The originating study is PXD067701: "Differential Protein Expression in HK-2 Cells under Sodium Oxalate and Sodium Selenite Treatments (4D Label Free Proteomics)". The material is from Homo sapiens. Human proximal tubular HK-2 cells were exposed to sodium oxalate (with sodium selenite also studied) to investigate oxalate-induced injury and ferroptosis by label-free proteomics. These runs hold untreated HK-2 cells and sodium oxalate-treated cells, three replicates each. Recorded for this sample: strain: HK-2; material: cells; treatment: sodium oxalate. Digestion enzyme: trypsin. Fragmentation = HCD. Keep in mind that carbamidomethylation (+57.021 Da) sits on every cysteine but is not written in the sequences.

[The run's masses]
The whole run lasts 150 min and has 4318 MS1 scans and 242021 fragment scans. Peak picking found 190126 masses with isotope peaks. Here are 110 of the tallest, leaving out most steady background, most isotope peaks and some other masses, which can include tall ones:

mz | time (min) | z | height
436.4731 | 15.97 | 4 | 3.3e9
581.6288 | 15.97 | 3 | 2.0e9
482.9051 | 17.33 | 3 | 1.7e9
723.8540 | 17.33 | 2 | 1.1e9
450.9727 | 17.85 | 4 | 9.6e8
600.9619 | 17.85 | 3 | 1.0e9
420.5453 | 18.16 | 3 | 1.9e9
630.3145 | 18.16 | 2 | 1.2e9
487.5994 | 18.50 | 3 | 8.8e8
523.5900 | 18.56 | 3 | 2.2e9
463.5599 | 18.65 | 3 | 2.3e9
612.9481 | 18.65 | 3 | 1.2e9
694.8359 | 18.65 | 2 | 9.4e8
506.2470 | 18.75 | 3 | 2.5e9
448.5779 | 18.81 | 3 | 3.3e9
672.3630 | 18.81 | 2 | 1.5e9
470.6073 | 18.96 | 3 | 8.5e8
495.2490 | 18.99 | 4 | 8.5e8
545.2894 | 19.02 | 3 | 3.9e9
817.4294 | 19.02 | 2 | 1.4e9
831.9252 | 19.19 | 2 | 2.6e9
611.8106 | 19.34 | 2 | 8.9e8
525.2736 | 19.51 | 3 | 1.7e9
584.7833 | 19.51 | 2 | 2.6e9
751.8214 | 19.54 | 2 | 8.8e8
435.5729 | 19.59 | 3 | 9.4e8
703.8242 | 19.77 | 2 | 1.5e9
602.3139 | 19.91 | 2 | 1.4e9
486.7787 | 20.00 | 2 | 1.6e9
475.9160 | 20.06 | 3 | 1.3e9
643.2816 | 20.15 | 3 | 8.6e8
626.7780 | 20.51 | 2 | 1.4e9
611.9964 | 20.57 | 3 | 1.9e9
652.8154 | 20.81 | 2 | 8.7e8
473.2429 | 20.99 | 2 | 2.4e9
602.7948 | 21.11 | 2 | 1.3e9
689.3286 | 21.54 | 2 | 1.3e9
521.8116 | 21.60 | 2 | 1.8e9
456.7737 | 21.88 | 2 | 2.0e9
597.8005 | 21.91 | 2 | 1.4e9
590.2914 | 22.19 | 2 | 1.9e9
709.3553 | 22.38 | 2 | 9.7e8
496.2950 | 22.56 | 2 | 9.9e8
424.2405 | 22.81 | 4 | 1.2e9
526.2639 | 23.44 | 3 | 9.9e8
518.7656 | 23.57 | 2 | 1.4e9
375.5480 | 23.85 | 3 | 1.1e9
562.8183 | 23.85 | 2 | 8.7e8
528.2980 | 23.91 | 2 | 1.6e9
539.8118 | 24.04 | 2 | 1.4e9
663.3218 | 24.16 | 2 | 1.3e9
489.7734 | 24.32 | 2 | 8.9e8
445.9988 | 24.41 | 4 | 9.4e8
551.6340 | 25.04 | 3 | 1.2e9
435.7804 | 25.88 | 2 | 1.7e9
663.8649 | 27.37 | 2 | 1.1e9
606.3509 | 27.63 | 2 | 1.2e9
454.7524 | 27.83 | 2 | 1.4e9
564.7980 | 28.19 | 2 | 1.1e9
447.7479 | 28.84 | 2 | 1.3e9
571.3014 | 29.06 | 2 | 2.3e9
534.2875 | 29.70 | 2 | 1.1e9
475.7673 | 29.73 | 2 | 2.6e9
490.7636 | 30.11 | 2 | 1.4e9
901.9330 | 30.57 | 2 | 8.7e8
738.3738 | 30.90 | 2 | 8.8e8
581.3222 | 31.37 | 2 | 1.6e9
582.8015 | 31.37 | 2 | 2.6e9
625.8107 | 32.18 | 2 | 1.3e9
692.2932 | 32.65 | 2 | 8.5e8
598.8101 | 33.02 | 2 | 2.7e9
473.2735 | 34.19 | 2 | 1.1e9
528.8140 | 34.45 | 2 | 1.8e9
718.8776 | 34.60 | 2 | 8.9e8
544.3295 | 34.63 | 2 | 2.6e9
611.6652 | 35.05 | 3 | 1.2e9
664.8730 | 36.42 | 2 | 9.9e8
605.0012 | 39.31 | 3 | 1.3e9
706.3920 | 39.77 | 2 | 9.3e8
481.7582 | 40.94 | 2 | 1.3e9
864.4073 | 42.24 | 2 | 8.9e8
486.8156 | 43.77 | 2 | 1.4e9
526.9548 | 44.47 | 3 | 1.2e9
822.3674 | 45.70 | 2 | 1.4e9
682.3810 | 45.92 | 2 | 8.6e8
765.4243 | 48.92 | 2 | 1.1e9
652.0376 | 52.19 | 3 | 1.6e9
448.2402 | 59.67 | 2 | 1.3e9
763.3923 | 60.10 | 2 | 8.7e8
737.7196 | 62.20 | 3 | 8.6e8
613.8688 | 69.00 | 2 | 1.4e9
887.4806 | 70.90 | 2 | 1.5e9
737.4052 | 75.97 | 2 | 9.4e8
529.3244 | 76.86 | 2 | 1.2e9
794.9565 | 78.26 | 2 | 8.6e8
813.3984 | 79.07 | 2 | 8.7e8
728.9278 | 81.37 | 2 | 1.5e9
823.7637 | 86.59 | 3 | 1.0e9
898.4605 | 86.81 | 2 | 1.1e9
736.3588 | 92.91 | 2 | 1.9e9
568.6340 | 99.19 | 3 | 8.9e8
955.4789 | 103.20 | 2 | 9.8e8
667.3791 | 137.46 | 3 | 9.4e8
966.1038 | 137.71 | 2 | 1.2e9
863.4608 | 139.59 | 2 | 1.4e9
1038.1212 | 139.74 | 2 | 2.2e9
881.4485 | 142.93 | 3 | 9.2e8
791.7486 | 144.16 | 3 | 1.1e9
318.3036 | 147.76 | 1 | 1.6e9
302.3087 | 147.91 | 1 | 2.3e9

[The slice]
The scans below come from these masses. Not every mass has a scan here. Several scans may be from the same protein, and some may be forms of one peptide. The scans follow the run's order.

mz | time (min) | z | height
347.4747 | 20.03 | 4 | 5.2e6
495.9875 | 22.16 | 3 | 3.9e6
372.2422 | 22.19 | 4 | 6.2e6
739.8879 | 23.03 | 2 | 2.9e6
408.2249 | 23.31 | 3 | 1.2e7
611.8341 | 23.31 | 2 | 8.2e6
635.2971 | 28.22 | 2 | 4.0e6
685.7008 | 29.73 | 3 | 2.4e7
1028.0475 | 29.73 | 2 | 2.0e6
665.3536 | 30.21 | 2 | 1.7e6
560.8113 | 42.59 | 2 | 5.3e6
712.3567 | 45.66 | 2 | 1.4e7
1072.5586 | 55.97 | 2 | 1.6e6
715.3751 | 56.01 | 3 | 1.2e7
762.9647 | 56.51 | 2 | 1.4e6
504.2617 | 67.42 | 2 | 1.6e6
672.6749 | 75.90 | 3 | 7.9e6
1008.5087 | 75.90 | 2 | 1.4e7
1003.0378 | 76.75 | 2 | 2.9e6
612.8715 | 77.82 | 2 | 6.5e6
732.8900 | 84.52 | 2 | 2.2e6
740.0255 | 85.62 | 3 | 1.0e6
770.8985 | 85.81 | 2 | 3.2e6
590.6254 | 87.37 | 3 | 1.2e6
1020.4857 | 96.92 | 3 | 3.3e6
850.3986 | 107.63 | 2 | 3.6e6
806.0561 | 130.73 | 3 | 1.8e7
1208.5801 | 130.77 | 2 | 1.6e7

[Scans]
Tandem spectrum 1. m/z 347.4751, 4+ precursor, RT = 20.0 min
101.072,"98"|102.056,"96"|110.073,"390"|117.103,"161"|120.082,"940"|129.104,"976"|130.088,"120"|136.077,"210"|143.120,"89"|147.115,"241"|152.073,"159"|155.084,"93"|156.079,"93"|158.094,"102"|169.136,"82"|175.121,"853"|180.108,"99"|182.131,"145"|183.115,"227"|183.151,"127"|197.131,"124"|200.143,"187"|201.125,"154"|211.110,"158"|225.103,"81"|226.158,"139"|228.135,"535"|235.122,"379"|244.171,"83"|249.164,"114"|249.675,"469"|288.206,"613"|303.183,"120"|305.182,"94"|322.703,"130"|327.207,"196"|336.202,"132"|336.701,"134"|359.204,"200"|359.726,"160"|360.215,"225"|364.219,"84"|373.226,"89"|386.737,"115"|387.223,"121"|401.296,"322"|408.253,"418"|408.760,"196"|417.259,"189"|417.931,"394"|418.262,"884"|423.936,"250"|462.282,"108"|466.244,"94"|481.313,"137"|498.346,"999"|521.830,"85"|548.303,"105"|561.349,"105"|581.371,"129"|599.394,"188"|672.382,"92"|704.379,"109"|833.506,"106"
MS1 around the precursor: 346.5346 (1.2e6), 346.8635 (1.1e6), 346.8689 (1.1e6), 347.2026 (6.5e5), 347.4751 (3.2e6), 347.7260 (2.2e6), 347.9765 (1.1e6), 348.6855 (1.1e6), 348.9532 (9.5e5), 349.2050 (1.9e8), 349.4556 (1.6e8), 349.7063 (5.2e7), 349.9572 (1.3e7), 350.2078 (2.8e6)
Assignments: 101.07 is imm Q, 110.07 is imm H, 158.09 is y(1)-NH3, 175.12 is y(1), 200.14 is a(2), 211.11 is b(2)-NH3, 226.16 is int KP, 228.14 is b(2), 235.12 is int PH, 249.68 is y(4)(2+), 288.21 is y(2), 327.21 is b(3), 359.73 is y(6)-H2O(2+), 360.22 is y(6)-NH3(2+), 401.30 is y(3), 408.25 is y(7)-H2O(2+), 417.26 is y(7)(2+), 498.35 is y(4), 599.39 is y(5), 833.51 is y(7)
Ranked matches:
  VQVVKPHTPLIR: confident, 99%
From: Alpha-ketoglutarate dehydrogenase component 4 (KGD4, P82909)

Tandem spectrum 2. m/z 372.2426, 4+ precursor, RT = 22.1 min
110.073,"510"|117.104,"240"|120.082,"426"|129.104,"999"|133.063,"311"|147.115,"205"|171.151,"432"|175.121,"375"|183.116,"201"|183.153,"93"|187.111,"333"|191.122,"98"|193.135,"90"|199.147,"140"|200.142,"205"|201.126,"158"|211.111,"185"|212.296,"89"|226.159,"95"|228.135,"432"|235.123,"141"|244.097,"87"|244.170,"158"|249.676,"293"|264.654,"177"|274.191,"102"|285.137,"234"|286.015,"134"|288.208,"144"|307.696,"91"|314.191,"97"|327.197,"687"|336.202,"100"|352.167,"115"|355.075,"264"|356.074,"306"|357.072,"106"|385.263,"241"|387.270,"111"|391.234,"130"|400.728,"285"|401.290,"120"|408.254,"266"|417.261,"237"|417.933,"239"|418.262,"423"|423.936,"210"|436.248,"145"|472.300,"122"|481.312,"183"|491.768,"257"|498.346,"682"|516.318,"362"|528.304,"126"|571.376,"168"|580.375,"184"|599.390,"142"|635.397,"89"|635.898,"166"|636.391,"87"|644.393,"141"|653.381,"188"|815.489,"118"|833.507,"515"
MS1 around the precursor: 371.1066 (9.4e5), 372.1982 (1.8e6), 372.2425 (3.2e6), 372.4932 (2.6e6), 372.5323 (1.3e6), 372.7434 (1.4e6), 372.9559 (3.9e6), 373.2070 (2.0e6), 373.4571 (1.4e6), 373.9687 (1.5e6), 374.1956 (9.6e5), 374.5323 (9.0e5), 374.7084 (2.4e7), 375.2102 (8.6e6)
Relative to scan 1, the neutral mass is about 99.07 Da heavier. Shared peaks include that scan's y(1), y(2), y(3), y(4), y(4)(2+), y(5), y(7) and y(7)(2+).
Assignments: 110.07 is imm H, 171.15 is a(2), 175.12 is y(1), 199.15 is b(2), 249.68 is y(4)(2+), 288.21 is y(2), 401.29 is y(3), 408.25 is y(7)-H2O(2+), 417.26 is y(7)(2+), 472.30 is y(8)-H2O(2+), 481.31 is y(4)-NH3, 498.35 is y(4), 571.38 is y(10)-H2O(2+), 580.38 is y(10)(2+), 599.39 is y(5), 635.40 is y(11)-H2O(2+), 635.90 is y(11)-NH3(2+), 644.39 is y(11)(2+), 815.49 is y(7)-H2O, 833.51 is y(7)
Ranked matches:
  VVQVVKPHTPLIR: confident, 99%
From: Alpha-ketoglutarate dehydrogenase component 4 (KGD4, P82909)

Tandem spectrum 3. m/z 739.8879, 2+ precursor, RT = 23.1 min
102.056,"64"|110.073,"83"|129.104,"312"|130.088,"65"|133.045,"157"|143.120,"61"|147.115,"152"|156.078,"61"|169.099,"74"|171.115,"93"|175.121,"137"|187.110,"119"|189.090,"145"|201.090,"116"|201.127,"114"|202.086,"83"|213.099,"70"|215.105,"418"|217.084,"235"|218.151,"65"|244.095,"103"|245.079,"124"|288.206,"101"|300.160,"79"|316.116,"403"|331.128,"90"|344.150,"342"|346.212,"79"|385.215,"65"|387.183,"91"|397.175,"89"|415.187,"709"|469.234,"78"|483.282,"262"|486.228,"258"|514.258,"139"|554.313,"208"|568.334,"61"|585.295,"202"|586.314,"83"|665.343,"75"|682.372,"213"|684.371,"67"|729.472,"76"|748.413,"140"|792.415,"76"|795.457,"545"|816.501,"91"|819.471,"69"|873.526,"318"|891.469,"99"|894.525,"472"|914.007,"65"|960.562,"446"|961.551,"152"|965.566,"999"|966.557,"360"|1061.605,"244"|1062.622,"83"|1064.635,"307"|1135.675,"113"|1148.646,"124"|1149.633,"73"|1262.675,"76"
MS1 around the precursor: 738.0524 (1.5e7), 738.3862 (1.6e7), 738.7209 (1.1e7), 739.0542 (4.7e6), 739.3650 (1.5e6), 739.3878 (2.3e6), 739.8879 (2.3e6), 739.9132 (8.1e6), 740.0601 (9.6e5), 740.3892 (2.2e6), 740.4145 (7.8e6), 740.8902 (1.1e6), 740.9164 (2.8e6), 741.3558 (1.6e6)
Assignments: 102.06 is imm E, 175.12 is y(1), 189.09 is a(2), 217.08 is b(2), 288.21 is y(2), 331.13 is b(3), 729.47 is y(6), 816.50 is y(7), 873.53 is y(8), 960.56 is y(9), 1061.61 is y(10), 1148.65 is y(11), 1262.68 is y(12)
Ranked matches:
  SENSTSGSTQLVLR: confident, 99%
From: F-box-like/WD repeat-containing protein TBL1XR1 (TBL1XR1, Q9BZK7)

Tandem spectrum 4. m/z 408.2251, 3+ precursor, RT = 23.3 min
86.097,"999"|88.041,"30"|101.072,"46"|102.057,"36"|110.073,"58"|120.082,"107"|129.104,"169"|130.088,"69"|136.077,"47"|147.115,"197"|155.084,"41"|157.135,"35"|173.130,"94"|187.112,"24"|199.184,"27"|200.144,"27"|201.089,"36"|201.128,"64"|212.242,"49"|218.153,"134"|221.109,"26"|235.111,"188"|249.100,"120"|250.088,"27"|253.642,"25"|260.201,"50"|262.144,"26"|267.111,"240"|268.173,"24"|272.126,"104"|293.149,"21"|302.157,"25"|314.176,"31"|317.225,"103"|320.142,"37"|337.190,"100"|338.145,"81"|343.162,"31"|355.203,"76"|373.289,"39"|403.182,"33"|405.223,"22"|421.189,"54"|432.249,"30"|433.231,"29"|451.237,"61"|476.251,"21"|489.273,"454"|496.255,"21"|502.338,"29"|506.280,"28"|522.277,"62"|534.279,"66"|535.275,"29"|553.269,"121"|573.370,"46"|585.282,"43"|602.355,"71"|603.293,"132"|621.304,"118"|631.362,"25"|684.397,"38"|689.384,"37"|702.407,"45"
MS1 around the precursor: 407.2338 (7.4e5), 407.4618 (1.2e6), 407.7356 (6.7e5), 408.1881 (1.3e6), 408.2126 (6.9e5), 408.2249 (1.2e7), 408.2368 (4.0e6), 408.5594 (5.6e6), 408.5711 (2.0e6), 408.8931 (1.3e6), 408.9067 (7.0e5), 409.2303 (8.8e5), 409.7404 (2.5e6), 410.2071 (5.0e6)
Assignments: 86.10 is imm L/I, 88.04 is imm D, 102.06 is a(1), 110.07 is imm H, 129.10 is y(1)-H2O, 130.09 is y(1)-NH3, 147.12 is y(1), 155.08 is int PG, 200.14 is y(2)-H2O, 201.13 is y(2)-NH3, 218.15 is y(2), 249.10 is b(2)-H2O, 267.11 is b(2), 272.13 is int GDV, 317.23 is y(3), 343.16 is int GDVA, 355.20 is int PGLS, 403.18 is b(4)-H2O, 421.19 is b(4), 432.25 is y(4), 489.27 is y(5), 506.28 is a(5), 534.28 is b(5), 602.36 is y(6), 603.29 is b(6)-H2O, 621.30 is b(6), 689.38 is y(7)
Ranked matches:
  EHPGLSIGDVAK: confident, 99%
From: High mobility group protein B1 (HMGB1, P09429) (or a close relative)

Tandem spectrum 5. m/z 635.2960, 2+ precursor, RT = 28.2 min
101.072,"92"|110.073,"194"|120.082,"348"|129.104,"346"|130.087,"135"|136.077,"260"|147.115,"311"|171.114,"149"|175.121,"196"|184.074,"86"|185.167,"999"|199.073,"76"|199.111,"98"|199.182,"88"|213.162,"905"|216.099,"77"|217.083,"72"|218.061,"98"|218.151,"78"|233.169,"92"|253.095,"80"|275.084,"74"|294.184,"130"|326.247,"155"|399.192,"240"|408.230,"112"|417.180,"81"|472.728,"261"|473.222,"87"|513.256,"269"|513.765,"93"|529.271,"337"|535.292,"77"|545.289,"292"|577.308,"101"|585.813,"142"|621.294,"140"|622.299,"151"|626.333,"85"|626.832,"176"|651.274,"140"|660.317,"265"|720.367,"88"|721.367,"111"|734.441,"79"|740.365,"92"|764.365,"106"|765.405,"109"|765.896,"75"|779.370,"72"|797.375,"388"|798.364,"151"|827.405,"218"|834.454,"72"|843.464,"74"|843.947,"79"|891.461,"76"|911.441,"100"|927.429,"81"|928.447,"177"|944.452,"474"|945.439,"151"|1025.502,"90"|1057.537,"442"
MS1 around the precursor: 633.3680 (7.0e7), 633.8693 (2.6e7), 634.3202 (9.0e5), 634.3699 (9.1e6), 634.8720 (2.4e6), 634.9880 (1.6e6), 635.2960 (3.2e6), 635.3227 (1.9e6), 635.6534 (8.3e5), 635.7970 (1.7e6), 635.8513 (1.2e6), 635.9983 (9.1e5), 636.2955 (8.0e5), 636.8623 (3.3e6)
Assignments: 129.10 is y(1)-H2O, 130.09 is y(1)-NH3, 136.08 is imm Y, 147.12 is y(1), 217.08 is a(2), 218.15 is y(2), 513.26 is y(9)(2+), 577.31 is y(5), 740.37 is y(6), 827.41 is y(7), 911.44 is y(8)-NH3, 928.45 is y(8), 1025.50 is y(9)
Ranked matches:
  EDPTSYMEVAK: confident, 99%
From: Proton-coupled zinc antiporter SLC30A1 (SLC30A1, Q9Y6M5)

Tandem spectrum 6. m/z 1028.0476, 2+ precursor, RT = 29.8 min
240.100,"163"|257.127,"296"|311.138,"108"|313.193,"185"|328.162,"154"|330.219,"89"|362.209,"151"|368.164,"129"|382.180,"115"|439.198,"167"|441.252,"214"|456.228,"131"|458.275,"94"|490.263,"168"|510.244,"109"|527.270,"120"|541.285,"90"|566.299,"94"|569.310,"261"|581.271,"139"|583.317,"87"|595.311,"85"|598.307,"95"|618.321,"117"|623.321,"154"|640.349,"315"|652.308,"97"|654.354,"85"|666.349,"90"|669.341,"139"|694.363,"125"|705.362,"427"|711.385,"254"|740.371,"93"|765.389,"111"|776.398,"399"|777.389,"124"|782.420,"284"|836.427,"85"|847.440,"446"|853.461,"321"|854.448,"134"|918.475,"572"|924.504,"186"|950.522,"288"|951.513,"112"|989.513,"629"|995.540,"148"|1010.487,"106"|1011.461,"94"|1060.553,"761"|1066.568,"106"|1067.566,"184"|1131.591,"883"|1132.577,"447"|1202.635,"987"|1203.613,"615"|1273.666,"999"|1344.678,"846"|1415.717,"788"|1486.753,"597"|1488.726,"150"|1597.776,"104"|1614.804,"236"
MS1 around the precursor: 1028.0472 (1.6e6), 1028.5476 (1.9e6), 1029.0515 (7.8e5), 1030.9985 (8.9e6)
Assignments: 257.13 is int QQ, 313.19 is b(3), 362.21 is y(4), 441.25 is b(4), 456.23 is int AQQQ, 490.26 is y(5), 566.30 is y(13)(2+), 569.31 is b(5), 618.32 is y(6), 623.32 is b(6)-NH3, 640.35 is b(6), 694.36 is b(7)-NH3, 705.36 is y(7), 711.39 is b(7), 765.39 is b(8)-NH3, 776.40 is y(8), 782.42 is b(8), 836.43 is b(9)-NH3, 847.44 is y(9), 853.46 is b(9), 918.48 is y(10), 924.50 is b(10), 989.51 is y(11), 995.54 is b(11), 1060.55 is y(12), 1066.57 is b(12), 1131.59 is y(13), 1202.64 is y(14), 1273.67 is y(15), 1344.68 is y(16), 1415.72 is y(17), 1486.75 is y(18)
Ranked matches:
  LAQQQAAAAAAAAAAASQQGSAK: confident, 99%
From: F-box-like/WD repeat-containing protein TBL1XR1 (TBL1XR1, Q9BZK7)

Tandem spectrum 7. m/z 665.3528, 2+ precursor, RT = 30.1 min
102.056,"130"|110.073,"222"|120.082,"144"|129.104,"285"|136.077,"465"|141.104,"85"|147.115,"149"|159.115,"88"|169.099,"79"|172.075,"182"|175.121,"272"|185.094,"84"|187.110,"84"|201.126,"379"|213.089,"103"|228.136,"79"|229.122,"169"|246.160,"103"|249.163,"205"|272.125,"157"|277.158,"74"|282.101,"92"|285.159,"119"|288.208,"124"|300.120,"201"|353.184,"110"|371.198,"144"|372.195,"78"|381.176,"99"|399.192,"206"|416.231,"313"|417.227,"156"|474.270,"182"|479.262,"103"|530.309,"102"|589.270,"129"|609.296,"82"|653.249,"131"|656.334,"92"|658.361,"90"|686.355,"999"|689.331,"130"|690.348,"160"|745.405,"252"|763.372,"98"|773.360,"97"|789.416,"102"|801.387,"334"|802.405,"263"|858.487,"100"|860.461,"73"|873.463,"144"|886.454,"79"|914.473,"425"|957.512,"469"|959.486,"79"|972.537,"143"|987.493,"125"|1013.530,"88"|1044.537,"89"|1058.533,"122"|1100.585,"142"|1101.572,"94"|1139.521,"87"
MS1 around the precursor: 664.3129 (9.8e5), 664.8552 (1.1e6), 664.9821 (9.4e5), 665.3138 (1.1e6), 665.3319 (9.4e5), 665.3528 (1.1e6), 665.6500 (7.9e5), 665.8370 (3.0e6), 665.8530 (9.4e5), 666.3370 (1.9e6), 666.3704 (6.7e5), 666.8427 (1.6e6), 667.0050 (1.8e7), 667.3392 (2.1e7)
Assignments: 102.06 is imm E, 175.12 is y(1), 201.13 is a(2), 229.12 is b(2), 417.23 is y(3), 530.31 is y(4), 656.33 is parent-H2O(2+), 658.36 is y(5), 745.41 is y(6), 858.49 is y(7), 972.54 is y(8), 1101.57 is y(9)
Ranked matches:
  DLENLSQIQNR: confident, 99%
From: Antiviral innate immune response receptor RIG-I (RIGI, O95786)

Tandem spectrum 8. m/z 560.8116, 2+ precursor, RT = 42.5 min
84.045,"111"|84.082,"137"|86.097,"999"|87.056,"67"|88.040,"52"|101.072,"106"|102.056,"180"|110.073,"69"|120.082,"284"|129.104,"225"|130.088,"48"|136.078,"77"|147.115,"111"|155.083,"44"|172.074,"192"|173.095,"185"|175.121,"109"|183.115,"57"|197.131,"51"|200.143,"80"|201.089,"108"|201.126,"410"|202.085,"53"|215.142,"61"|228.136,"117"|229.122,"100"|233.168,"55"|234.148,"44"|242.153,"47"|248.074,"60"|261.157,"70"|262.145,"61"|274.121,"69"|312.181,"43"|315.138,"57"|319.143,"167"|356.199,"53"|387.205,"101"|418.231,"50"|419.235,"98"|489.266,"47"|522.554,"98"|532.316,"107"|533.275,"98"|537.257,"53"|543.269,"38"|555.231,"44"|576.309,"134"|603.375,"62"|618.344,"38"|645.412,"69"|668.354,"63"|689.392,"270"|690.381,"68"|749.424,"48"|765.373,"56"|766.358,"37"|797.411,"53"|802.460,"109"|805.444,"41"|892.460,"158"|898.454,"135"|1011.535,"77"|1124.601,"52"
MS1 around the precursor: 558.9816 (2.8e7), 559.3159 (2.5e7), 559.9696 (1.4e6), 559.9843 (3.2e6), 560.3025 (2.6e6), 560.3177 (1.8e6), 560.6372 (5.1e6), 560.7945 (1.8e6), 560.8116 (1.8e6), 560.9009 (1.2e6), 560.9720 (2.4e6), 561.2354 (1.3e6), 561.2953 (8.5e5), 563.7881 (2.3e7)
Assignments: 84.08 is imm K-NH3, 86.10 is imm L/I, 87.06 is imm N, 88.04 is imm D, 120.08 is imm F, 129.10 is y(1)-H2O, 130.09 is y(1)-NH3, 147.12 is y(1), 172.07 is b(2), 228.14 is int AGV, 262.15 is y(2), 319.14 is b(3), 418.23 is y(4), 489.27 is y(5), 576.31 is y(6), 689.39 is y(7), 802.46 is y(8)
Ranked matches:
  GNFILSAGVDK: confident, 99%
From: F-box-like/WD repeat-containing protein TBL1XR1 (TBL1XR1, Q9BZK7)

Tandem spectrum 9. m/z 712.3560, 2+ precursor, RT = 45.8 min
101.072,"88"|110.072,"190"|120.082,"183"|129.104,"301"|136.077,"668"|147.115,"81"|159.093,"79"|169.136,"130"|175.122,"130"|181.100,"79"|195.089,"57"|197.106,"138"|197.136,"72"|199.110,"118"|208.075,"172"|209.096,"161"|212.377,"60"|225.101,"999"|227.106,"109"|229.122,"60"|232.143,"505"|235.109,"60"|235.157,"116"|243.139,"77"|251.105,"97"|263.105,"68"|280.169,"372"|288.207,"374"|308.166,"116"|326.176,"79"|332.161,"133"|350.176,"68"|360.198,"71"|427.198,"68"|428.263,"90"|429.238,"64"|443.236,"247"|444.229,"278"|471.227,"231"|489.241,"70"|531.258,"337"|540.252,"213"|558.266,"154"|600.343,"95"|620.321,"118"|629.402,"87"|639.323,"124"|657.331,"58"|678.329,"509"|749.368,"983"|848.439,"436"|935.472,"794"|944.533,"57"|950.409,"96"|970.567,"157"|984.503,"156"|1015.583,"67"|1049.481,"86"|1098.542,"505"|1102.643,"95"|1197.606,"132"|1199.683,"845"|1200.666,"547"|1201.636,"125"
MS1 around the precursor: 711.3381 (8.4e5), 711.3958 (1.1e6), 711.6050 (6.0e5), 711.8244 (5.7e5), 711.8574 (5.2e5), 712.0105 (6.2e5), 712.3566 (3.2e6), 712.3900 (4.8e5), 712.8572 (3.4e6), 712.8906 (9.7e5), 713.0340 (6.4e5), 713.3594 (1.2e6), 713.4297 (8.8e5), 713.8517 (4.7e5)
Assignments: 120.08 is imm F, 136.08 is imm Y, 175.12 is y(1), 199.11 is a(2), 209.10 is b(2)-H2O, 227.11 is b(2), 232.14 is y(2), 235.11 is int FS, 251.11 is int YS, 308.17 is b(3)-H2O, 326.18 is b(3), 350.18 is int VYS, 360.20 is int PVY, 427.20 is y(4)-NH3, 444.23 is y(4), 471.23 is b(4)-H2O, 489.24 is b(4), 531.26 is y(5), 558.27 is b(5)-H2O, 639.32 is y(12)-NH3(2+), 657.33 is b(6)-H2O, 678.33 is y(6), 749.37 is y(7), 848.44 is y(8), 935.47 is y(9), 1098.54 is y(10), 1197.61 is y(11)
Ranked matches:
  EPVYSVAFSPDGR: confident, 99%
From: F-box-like/WD repeat-containing protein TBL1XR1 (TBL1XR1, Q9BZK7)

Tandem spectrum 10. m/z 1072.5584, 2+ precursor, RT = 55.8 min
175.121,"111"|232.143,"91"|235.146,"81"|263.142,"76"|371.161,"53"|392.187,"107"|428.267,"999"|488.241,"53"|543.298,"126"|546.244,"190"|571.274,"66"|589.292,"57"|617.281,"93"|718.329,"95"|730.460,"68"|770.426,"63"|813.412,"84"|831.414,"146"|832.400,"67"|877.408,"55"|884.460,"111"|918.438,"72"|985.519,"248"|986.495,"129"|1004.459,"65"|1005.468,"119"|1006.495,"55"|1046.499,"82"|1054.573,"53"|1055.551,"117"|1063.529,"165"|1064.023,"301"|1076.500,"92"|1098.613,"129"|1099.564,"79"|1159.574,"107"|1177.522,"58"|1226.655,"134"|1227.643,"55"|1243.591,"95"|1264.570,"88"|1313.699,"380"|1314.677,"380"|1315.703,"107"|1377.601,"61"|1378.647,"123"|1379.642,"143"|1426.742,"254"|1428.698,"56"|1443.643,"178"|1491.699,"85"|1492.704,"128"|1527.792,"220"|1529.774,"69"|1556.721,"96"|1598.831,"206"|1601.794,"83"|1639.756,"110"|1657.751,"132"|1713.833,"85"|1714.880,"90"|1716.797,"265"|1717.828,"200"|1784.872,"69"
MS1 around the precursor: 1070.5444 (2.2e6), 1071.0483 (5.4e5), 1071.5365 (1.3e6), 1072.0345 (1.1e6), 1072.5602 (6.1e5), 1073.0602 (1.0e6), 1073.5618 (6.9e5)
Assignments: 175.12 is y(1), 232.14 is y(2), 428.27 is y(4), 543.30 is y(5), 546.24 is b(5), 617.28 is b(6), 718.33 is b(7), 770.43 is y(7), 813.41 is b(8)-H2O, 831.41 is b(8), 884.46 is y(8), 918.44 is b(9), 985.52 is y(9), 1046.50 is b(10), 1063.53 is parent-H2O(2+), 1064.02 is parent-NH3(2+), 1098.61 is y(10), 1159.57 is b(11), 1226.66 is y(11), 1243.59 is b(12)-NH3, 1313.70 is y(12), 1426.74 is y(13), 1527.79 is y(14), 1598.83 is y(15), 1601.79 is b(15), 1716.80 is b(16)
Ranked matches:
  KACADATLSQITNNIDPVGR: confident, 99%
From: Guanine nucleotide-binding protein G(I)/G(S)/G(T) subunit beta-1 (GNB1, P62873)

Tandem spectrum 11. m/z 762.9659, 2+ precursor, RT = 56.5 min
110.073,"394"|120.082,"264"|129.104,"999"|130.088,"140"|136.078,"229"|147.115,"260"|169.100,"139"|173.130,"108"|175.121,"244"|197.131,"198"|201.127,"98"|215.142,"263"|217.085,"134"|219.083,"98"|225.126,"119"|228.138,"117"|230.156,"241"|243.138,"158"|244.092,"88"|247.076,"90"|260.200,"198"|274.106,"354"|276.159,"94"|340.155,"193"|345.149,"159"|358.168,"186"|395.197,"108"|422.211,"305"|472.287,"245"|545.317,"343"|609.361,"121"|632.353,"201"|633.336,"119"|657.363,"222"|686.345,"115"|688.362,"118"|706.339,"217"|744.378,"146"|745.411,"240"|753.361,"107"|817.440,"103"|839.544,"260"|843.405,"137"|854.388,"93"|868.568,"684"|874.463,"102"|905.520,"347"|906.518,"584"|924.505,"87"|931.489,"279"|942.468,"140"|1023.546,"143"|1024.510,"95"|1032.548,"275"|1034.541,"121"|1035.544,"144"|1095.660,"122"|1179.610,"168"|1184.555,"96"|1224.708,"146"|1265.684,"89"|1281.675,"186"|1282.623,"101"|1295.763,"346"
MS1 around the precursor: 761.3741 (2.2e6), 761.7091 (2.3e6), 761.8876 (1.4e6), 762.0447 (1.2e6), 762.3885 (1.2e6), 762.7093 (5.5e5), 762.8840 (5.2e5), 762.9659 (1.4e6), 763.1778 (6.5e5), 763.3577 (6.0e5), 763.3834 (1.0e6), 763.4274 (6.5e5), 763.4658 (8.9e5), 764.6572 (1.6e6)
Assignments: 129.10 is y(1)-H2O, 130.09 is y(1)-NH3, 147.12 is y(1), 260.20 is y(2), 657.36 is b(6), 906.52 is b(9)-H2O, 924.51 is b(9), 1095.66 is y(10), 1224.71 is y(11), 1295.76 is y(12)
Ranked matches:
  TKAENIPAVVIEIK: confident, 99%
From: Proton-coupled zinc antiporter SLC30A1 (SLC30A1, Q9Y6M5)

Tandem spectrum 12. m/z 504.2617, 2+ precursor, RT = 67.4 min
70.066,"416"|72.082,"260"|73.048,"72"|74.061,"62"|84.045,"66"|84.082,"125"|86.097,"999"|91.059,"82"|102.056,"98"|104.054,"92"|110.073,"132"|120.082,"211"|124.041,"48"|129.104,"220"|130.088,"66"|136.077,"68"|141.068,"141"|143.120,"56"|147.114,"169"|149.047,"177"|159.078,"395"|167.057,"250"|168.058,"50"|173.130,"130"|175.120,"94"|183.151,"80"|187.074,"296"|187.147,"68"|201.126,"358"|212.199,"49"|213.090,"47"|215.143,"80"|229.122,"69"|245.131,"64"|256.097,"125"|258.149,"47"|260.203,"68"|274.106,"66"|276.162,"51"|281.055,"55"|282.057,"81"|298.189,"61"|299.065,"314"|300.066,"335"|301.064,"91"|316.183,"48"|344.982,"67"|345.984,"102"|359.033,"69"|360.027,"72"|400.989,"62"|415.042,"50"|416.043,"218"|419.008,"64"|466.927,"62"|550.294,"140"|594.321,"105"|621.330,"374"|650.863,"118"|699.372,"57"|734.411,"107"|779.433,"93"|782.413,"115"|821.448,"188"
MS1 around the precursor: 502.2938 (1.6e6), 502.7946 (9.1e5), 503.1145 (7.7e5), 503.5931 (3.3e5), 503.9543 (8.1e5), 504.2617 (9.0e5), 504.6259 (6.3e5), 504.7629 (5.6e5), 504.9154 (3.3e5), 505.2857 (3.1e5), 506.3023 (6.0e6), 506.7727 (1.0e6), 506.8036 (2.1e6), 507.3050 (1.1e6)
Assignments: 86.10 is imm L/I, 104.05 is imm M, 159.08 is a(2), 175.12 is y(1), 187.07 is b(2), 256.10 is b(3)-H2O, 274.11 is b(3), 550.29 is y(4), 621.33 is y(5), 734.41 is y(6), 821.45 is y(7)
Ranked matches:
  DASLAMLMR: confident, 99%
From: Translation initiation factor eIF2B subunit gamma (EIF2B3, Q9NR50)

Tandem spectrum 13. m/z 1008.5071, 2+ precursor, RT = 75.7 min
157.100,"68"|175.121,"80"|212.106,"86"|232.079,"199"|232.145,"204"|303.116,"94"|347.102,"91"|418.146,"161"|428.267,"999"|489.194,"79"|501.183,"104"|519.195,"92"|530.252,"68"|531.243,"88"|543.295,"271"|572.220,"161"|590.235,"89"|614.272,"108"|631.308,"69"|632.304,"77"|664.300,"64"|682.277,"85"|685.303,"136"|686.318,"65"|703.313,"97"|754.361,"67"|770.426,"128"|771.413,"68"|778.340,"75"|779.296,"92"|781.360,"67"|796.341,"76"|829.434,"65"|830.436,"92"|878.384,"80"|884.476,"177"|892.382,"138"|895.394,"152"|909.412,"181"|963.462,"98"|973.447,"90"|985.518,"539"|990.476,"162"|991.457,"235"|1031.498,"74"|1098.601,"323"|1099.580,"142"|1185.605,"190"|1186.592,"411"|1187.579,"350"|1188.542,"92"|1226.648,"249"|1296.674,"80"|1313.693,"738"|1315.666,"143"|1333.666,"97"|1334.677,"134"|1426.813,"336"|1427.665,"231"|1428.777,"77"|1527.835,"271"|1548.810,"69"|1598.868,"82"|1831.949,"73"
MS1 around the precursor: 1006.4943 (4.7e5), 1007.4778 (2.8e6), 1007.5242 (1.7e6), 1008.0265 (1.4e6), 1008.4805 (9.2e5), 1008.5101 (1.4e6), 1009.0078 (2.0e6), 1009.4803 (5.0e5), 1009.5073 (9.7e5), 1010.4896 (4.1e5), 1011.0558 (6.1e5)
Relative to scan 10, this peptide measures about 128.10 Da lighter. Recurring here: that scan's y(2), y(4), y(5), y(7), y(8), y(9), y(10) and y(12). Moved by the same mass: scan 10's b(5) to 418.15 (b(4) here), b(7) to 590.24 (b(6) here), b(8) to 703.31 (b(7) here).
Assignments: 157.10 is int VG, 175.12 is y(1), 232.08 is b(2), 232.15 is y(2), 303.12 is b(3), 418.15 is b(4), 428.27 is y(4), 543.30 is y(5), 572.22 is b(6)-H2O, 590.24 is b(6), 685.30 is b(7)-H2O, 703.31 is b(7), 770.43 is y(7), 884.48 is y(8), 985.52 is y(9), 1031.50 is b(10), 1098.60 is y(10), 1296.67 is y(12)-NH3, 1313.69 is y(12), 1527.84 is y(14), 1598.87 is y(15)
Ranked matches:
  ACADATLSQITNNIDPVGR: confident, 99%
From: Guanine nucleotide-binding protein G(I)/G(S)/G(T) subunit beta-1 (GNB1, P62873)

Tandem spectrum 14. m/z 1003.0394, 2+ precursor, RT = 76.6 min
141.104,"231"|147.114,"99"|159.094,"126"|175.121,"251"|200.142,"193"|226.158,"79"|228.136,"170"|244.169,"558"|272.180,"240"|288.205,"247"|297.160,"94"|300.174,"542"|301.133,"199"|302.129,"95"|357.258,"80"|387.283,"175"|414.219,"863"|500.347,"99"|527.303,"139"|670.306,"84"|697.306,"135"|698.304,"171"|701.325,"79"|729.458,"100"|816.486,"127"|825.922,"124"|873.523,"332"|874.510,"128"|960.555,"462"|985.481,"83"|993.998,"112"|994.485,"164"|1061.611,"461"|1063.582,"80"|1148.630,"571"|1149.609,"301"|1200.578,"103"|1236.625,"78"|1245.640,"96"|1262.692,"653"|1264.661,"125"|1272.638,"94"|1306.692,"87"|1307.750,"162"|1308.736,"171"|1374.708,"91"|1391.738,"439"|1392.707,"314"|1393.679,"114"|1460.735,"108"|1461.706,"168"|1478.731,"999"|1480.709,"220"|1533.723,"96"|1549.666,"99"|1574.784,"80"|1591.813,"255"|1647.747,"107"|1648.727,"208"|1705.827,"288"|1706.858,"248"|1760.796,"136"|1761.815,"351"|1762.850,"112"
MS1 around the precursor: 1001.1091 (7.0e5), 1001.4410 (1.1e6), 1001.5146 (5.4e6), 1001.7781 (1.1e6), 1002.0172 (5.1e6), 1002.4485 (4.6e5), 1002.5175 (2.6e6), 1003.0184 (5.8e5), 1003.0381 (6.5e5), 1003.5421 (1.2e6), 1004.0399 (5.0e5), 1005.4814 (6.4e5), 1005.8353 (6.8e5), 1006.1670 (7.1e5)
Compared with scan 3, this peptide measures about 526.30 Da heavier. Shared peaks include scan 3's y(2), y(6), y(7), y(8), y(9), y(10), y(11) and y(12).
Assignments: 159.09 is imm W, 175.12 is y(1), 200.14 is int NL-CO, 228.14 is int NL, 272.18 is a(2), 288.21 is y(2), 300.17 is b(2), 301.13 is int WN, 414.22 is b(3), 500.35 is y(4), 527.30 is b(4), 729.46 is y(6), 816.49 is y(7), 873.52 is y(8), 960.56 is y(9), 994.00 is parent-H2O(2+), 1061.61 is y(10), 1148.63 is y(11), 1245.64 is y(12)-NH3, 1262.69 is y(12), 1374.71 is y(13)-NH3, 1391.74 is y(13), 1460.74 is y(14)-H2O, 1461.71 is y(14)-NH3, 1478.73 is y(14), 1574.78 is y(15)-NH3, 1591.81 is y(15)
Ranked matches:
  IWNLSENSTSGSTQLVLR: confident, 99%
From: F-box-like/WD repeat-containing protein TBL1XR1 (TBL1XR1, Q9BZK7)

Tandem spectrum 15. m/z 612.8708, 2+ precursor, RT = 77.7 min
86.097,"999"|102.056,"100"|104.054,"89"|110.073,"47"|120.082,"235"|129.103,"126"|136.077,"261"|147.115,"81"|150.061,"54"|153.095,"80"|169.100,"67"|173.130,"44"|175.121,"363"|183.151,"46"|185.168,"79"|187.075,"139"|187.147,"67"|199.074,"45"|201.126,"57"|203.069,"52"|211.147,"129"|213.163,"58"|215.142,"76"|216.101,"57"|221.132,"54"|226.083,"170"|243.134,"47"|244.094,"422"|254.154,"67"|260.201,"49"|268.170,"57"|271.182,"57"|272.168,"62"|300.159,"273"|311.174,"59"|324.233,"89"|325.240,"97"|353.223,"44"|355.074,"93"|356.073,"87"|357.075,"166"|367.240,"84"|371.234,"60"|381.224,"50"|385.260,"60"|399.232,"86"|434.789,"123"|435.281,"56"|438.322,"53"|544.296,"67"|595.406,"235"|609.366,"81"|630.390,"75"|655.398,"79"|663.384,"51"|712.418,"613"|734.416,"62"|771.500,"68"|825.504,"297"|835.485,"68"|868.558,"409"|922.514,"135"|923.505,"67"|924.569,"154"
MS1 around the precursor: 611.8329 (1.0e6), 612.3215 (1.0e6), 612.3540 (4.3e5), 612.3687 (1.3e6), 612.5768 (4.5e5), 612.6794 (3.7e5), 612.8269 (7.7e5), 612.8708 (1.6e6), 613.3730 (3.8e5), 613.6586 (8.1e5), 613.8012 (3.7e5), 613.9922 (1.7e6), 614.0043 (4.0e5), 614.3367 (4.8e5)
Assignments: 86.10 is imm L/I, 102.06 is a(1), 129.10 is y(1)-H2O, 147.12 is y(1), 216.10 is a(2), 226.08 is b(2)-H2O, 244.09 is b(2), 260.20 is y(2), 268.17 is int PAV, 367.24 is int PAVV, 371.23 is y(3)-H2O, 434.79 is y(8)(2+), 609.37 is int PAVVIE, 771.50 is y(7), 868.56 is y(8)
Ranked matches:
  ENIPAVVIEIK: confident, 99%
From: Proton-coupled zinc antiporter SLC30A1 (SLC30A1, Q9Y6M5)

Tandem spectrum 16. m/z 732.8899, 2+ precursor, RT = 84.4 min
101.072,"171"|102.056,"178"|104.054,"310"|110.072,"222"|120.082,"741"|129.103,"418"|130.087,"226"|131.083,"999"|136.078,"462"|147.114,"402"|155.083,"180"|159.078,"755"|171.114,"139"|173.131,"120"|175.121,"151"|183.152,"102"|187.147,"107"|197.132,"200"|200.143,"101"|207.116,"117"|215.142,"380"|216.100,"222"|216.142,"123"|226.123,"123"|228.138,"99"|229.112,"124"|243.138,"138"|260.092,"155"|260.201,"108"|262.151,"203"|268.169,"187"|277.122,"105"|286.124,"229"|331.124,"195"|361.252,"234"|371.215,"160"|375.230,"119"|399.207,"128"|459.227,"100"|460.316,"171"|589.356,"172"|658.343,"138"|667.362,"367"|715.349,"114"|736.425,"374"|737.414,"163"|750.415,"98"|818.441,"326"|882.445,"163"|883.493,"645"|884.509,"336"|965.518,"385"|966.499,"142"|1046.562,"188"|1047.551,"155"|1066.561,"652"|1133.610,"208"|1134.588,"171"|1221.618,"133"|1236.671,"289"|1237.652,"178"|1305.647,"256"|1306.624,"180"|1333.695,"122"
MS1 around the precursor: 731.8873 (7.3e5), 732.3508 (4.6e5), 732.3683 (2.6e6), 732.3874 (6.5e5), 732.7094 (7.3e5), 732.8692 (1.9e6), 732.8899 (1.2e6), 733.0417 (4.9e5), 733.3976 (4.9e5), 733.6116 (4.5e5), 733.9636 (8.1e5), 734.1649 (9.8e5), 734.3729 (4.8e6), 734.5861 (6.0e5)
Assignments: 102.06 is imm E, 104.05 is imm M, 120.08 is imm F, 175.12 is y(1), 262.15 is y(2), 268.17 is int PGL, 286.12 is b(3), 331.12 is int SNE, 371.22 is a(4), 375.23 is y(3), 399.21 is b(4), 658.34 is y(12)-H2O(2+), 667.36 is y(12)(2+), 818.44 is y(7), 965.52 is y(8), 1066.56 is y(9), 1236.67 is y(11), 1333.70 is y(12)
Ranked matches:
  MPGLTFSNELISR: confident, 99%
From: Ribonucleoside-diphosphate reductase subunit M2 (RRM2, P31350) (or a close relative)

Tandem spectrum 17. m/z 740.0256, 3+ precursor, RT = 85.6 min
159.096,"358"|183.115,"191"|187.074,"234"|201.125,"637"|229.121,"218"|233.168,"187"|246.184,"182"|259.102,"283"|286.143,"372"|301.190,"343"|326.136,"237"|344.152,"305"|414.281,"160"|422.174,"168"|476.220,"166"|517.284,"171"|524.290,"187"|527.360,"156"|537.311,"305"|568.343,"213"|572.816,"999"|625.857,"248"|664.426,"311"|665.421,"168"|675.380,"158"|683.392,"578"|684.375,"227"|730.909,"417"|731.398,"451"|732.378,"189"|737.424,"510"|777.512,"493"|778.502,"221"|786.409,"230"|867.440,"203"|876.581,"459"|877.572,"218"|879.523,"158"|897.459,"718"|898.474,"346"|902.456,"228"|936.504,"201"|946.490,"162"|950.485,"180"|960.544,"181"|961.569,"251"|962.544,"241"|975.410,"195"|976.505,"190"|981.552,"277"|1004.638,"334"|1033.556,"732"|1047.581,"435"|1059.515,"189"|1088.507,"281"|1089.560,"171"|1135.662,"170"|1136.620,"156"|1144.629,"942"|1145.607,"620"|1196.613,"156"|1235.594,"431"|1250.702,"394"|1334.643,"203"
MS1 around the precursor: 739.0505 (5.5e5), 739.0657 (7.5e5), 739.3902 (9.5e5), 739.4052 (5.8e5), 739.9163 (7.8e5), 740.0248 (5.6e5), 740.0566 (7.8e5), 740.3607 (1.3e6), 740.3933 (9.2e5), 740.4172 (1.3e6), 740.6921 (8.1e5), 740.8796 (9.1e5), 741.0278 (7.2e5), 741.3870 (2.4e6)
Assignments: 259.10 is b(3), 422.17 is b(4), 537.31 is y(4), 737.42 is y(6), 897.46 is y(7)
Ranked matches:
  SGNYVACGGLDNICSIYNLK: likely, 80%
  something unlisted: unlikely, 20%
From: Guanine nucleotide-binding protein G(I)/G(S)/G(T) subunit beta-1 (GNB1, P62873) (or a close relative), if the peptide is right

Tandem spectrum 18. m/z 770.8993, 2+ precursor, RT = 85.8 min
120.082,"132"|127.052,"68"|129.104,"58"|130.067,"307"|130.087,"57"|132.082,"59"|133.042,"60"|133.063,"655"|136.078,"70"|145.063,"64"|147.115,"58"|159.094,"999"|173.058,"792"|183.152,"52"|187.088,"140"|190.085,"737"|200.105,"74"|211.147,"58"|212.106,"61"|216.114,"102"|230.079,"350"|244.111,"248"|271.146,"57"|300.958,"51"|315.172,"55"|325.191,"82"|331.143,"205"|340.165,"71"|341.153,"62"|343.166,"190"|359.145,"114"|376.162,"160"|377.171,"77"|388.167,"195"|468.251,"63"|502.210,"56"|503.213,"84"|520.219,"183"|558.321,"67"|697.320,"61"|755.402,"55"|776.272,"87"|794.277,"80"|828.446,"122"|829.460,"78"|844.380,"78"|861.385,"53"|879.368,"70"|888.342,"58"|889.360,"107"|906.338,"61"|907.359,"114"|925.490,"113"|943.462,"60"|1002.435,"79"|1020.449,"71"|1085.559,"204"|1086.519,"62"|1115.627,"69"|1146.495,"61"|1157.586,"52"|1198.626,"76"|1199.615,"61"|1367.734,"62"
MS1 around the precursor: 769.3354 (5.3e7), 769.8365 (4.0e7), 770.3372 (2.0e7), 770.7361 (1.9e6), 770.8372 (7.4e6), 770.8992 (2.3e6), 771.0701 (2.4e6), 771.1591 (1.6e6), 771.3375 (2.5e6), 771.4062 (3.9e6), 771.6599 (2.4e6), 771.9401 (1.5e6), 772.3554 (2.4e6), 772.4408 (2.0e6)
Assignments: 120.08 is imm F, 129.10 is y(1)-H2O, 130.09 is y(1)-NH3, 147.12 is y(1), 230.08 is b(2), 315.17 is a(3), 343.17 is b(3), 468.25 is y(4), 755.40 is y(7), 1198.63 is y(11)
Ranked matches:
  DNIICGITSVSFSK: probable, 85%
  something unlisted: unlikely, 15%
From: Guanine nucleotide-binding protein G(I)/G(S)/G(T) subunit beta-1 (GNB1, P62873)

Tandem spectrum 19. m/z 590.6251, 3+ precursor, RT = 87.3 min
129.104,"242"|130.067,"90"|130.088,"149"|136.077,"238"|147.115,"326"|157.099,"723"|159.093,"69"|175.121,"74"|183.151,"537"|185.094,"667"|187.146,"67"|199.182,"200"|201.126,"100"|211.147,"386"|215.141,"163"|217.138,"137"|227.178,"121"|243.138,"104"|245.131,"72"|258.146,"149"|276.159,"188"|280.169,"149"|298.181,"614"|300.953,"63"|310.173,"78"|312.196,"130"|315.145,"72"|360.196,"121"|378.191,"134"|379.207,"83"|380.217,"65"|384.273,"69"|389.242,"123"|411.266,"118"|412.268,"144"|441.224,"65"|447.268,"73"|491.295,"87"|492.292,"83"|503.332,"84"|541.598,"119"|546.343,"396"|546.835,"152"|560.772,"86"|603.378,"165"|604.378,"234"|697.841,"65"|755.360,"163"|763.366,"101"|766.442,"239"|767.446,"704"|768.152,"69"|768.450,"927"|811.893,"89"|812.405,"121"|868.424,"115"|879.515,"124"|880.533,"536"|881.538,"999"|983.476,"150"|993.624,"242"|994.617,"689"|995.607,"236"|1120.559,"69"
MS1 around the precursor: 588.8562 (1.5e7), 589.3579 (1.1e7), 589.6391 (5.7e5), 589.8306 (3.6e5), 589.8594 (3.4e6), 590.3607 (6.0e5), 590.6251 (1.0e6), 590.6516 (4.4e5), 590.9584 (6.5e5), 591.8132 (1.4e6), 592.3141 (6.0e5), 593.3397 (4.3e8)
Assignments: 129.10 is y(1)-H2O, 130.09 is y(1)-NH3, 136.08 is imm Y, 147.12 is y(1), 159.09 is imm W, 217.14 is a(2), 245.13 is b(2), 310.17 is y(2), 378.19 is y(5)(2+), 441.22 is y(3), 541.60 is y(12)(3+), 560.77 is y(8)(2+), 755.36 is y(5), 763.37 is y(11)(2+), 811.89 is y(12)(2+), 983.48 is y(7)
Ranked matches:
  FPIEYHDIWQMYK: probable, 90%
From: Ribonucleoside-diphosphate reductase subunit M2 (RRM2, P31350)

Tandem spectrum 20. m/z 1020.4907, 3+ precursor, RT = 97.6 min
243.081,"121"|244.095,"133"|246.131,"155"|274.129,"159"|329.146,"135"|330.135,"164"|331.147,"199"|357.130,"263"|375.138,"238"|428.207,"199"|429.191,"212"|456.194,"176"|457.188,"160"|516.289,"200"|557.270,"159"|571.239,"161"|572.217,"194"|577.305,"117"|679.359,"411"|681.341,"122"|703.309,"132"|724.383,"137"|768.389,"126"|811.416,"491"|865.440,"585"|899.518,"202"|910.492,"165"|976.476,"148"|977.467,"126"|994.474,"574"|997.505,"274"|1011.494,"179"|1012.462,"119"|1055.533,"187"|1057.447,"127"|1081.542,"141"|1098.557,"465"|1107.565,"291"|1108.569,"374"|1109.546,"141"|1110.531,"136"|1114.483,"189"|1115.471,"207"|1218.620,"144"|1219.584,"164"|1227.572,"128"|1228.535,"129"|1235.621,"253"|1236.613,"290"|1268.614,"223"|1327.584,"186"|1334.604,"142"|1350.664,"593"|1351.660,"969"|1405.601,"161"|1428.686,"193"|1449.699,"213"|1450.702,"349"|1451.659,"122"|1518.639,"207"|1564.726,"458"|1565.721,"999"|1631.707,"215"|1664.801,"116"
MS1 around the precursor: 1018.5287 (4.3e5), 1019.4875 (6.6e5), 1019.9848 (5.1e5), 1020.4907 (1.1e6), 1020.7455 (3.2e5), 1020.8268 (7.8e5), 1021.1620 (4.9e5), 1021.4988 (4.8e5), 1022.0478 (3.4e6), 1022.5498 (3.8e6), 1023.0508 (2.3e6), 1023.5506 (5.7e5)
Assignments: 577.31 is y(5), 724.38 is y(6), 811.42 is y(7), 910.49 is y(8), 997.51 is y(9), 1081.54 is y(10)-NH3, 1098.56 is y(10), 1428.69 is y(13), 1518.64 is b(13), 1631.71 is b(14)
Ranked matches:
  ADQELMTYSHDNIICGITSVSFSK[Carbamyl]SGR: unlikely, 35%
  something unlisted: likely, 65%
From: Guanine nucleotide-binding protein G(I)/G(S)/G(T) subunit beta-1 (GNB1, P62873), if the peptide is right

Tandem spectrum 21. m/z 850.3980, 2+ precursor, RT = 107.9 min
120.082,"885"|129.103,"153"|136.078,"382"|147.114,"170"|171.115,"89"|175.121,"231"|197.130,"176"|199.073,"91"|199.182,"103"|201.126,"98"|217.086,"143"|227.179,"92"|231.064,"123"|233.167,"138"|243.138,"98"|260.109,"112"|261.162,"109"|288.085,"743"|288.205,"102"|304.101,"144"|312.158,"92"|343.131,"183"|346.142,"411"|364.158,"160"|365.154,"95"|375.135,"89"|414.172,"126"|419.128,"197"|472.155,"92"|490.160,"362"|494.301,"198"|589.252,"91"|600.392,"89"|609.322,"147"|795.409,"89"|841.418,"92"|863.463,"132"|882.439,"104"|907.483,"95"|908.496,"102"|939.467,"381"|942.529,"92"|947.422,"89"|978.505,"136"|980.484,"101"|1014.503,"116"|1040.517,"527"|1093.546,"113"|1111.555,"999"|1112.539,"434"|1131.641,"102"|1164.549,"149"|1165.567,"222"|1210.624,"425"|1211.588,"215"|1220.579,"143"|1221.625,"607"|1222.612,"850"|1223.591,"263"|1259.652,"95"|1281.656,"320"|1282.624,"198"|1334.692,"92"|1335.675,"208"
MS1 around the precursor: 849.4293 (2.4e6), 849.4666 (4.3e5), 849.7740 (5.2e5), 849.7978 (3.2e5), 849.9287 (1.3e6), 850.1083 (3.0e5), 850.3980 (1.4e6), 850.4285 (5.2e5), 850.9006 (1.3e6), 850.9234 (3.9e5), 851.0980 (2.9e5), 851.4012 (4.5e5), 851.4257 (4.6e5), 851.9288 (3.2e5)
Assignments: 120.08 is imm F, 129.10 is y(1)-H2O, 147.11 is y(1), 171.12 is int AV, 231.06 is b(2), 233.17 is int FL-CO, 260.11 is int GMA, 261.16 is int FL, 288.09 is b(3), 304.10 is int DGM, 375.14 is int DGMA, 419.13 is b(4), 472.16 is b(5)-H2O, 490.16 is b(5), 494.30 is y(4), 609.32 is y(5), 795.41 is y(6), 882.44 is y(7), 939.47 is y(8), 1040.52 is y(9), 1093.55 is y(10)-H2O, 1111.56 is y(10), 1210.62 is y(11), 1281.66 is y(12)
Ranked matches:
  DDGMAVATGSWDSFLK: confident, 99%
From: Guanine nucleotide-binding protein G(I)/G(S)/G(T) subunit beta-1 (GNB1, P62873) (or a close relative)

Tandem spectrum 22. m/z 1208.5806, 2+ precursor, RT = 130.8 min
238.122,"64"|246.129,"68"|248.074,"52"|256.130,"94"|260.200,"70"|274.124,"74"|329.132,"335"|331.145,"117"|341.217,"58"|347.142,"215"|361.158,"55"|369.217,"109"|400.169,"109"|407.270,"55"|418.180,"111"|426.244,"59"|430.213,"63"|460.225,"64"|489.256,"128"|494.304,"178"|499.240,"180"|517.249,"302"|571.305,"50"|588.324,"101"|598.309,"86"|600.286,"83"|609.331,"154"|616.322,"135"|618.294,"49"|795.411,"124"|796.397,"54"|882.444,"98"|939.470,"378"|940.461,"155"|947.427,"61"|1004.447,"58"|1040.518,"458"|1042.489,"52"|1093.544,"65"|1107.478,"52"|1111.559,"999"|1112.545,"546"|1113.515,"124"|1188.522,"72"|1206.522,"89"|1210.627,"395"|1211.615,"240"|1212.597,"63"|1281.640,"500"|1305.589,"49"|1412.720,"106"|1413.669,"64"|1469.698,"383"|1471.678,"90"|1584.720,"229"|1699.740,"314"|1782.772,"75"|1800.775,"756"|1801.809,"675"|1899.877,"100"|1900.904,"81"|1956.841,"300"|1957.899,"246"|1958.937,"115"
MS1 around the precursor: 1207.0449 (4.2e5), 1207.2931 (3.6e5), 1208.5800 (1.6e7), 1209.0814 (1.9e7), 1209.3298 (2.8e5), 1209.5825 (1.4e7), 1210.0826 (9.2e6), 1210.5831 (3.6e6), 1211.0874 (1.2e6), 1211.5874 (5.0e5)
Against scan 21, this peptide measures about 716.37 Da heavier. The peaks in common include scan 21's y(5), y(6), y(7), y(8), y(9), y(10), y(11) and y(12). Shifted by that mass: scan 21's b(2) to 947.43 (b(9) here), b(3) to 1004.45 (b(10) here), b(5) to 1206.52 (b(12) here).
Assignments: 246.13 is int CL-CO, 248.07 is int SC, 260.20 is y(2), 274.12 is int CL, 329.13 is b(3)-H2O, 331.15 is int CLG, 347.14 is b(3), 361.16 is int SCL, 407.27 is y(3), 418.18 is int SCLG, 430.21 is int CLGV, 460.23 is b(4), 489.26 is a(5), 494.30 is y(4), 499.24 is b(5)-H2O, 517.25 is b(5), 588.32 is a(6), 598.31 is b(6)-H2O, 609.33 is y(5), 616.32 is b(6), 795.41 is y(6), 882.44 is y(7), 939.47 is y(8), 947.43 is b(9), 1004.45 is b(10), 1040.52 is y(9), 1093.54 is y(10)-H2O, 1111.56 is y(10), 1188.52 is b(12)-H2O, 1206.52 is b(12), 1210.63 is y(11), 1281.64 is y(12), 1305.59 is b(13), 1412.72 is y(13), 1469.70 is y(14), 1899.88 is y(18)
Ranked matches:
  VSCLGVTDDGMAVATGSWDSFLK: confident, 99%
From: Guanine nucleotide-binding protein G(I)/G(S)/G(T) subunit beta-1 (GNB1, P62873) (or a close relative)

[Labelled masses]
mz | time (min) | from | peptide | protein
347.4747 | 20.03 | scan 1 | VQVVKPHTPLIR | KGD4
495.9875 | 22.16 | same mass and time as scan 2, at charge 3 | VVQVVKPHTPLIR | KGD4
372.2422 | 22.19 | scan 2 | VVQVVKPHTPLIR | KGD4
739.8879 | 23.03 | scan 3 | SENSTSGSTQLVLR | TBL1XR1
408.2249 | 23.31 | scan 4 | EHPGLSIGDVAK | HMGB1 (or a close relative)
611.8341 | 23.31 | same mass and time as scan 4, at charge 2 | EHPGLSIGDVAK | HMGB1 (or a close relative)
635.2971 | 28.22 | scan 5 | EDPTSYMEVAK | SLC30A1
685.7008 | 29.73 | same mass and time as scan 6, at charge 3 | LAQQQAAAAAAAAAAASQQGSAK | TBL1XR1
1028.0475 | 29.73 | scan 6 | LAQQQAAAAAAAAAAASQQGSAK | TBL1XR1
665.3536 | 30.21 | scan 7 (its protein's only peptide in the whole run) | DLENLSQIQNR | RIGI (rests on one peptide)
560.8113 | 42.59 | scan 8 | GNFILSAGVDK | TBL1XR1
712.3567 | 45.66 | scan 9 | EPVYSVAFSPDGR | TBL1XR1
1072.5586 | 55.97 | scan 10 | KACADATLSQITNNIDPVGR | GNB1
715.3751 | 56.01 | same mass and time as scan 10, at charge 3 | KACADATLSQITNNIDPVGR | GNB1
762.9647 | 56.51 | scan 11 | TKAENIPAVVIEIK | SLC30A1
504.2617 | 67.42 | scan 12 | DASLAMLMR | EIF2B3
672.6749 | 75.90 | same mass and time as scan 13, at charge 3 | ACADATLSQITNNIDPVGR | GNB1
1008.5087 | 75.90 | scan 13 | ACADATLSQITNNIDPVGR | GNB1
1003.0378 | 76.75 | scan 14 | IWNLSENSTSGSTQLVLR | TBL1XR1
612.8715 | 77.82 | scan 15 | ENIPAVVIEIK | SLC30A1
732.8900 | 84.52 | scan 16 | MPGLTFSNELISR | RRM2 (or a close relative)
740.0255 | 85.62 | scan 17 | SGNYVACGGLDNICSIYNLK (uncertain) | GNB1 (or a close relative), if the peptide is right
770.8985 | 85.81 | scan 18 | DNIICGITSVSFSK | GNB1
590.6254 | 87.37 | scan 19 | FPIEYHDIWQMYK | RRM2
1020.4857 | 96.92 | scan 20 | ADQELMTYSHDNIICGITSVSFSK[Carbamyl]SGR (only a guess) | GNB1, if the peptide is right
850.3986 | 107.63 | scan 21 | DDGMAVATGSWDSFLK | GNB1 (or a close relative)
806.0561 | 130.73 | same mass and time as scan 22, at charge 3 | VSCLGVTDDGMAVATGSWDSFLK | GNB1 (or a close relative)
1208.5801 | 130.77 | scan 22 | VSCLGVTDDGMAVATGSWDSFLK | GNB1 (or a close relative)

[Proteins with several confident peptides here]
- Scans 1 and 2: 2 peptides of Alpha-ketoglutarate dehydrogenase component 4 (KGD4, P82909). These scans cover residues 12-24 of its 103 residues.
- Scans 3, 6, 8, 9 and 14: 5 peptides of F-box-like/WD repeat-containing protein TBL1XR1 (TBL1XR1, Q9BZK7). These scans cover residues 103-125, 195-212, 278-288 and 443-455 of its 514 residues.
- Scans 5, 11 and 15: 3 peptides of Proton-coupled zinc antiporter SLC30A1 (SLC30A1, Q9Y6M5). These scans cover residues 391-401 and 483-496 of its 507 residues.
- Scans 10, 13, 18, 21 and 22: 5 peptides of Guanine nucleotide-binding protein G(I)/G(S)/G(T) subunit beta-1 (GNB1, P62873). These scans cover residues 23-42, 267-280 and 315-337 of its 340 residues. 2 of the peptides could also come from a close relative. Scans 17 and 20 may belong here too.
- Scans 16 and 19: 2 peptides of Ribonucleoside-diphosphate reductase subunit M2 (RRM2, P31350). These scans cover residues 83-95 and 252-264 of its 389 residues. 1 of the peptides could also come from a close relative.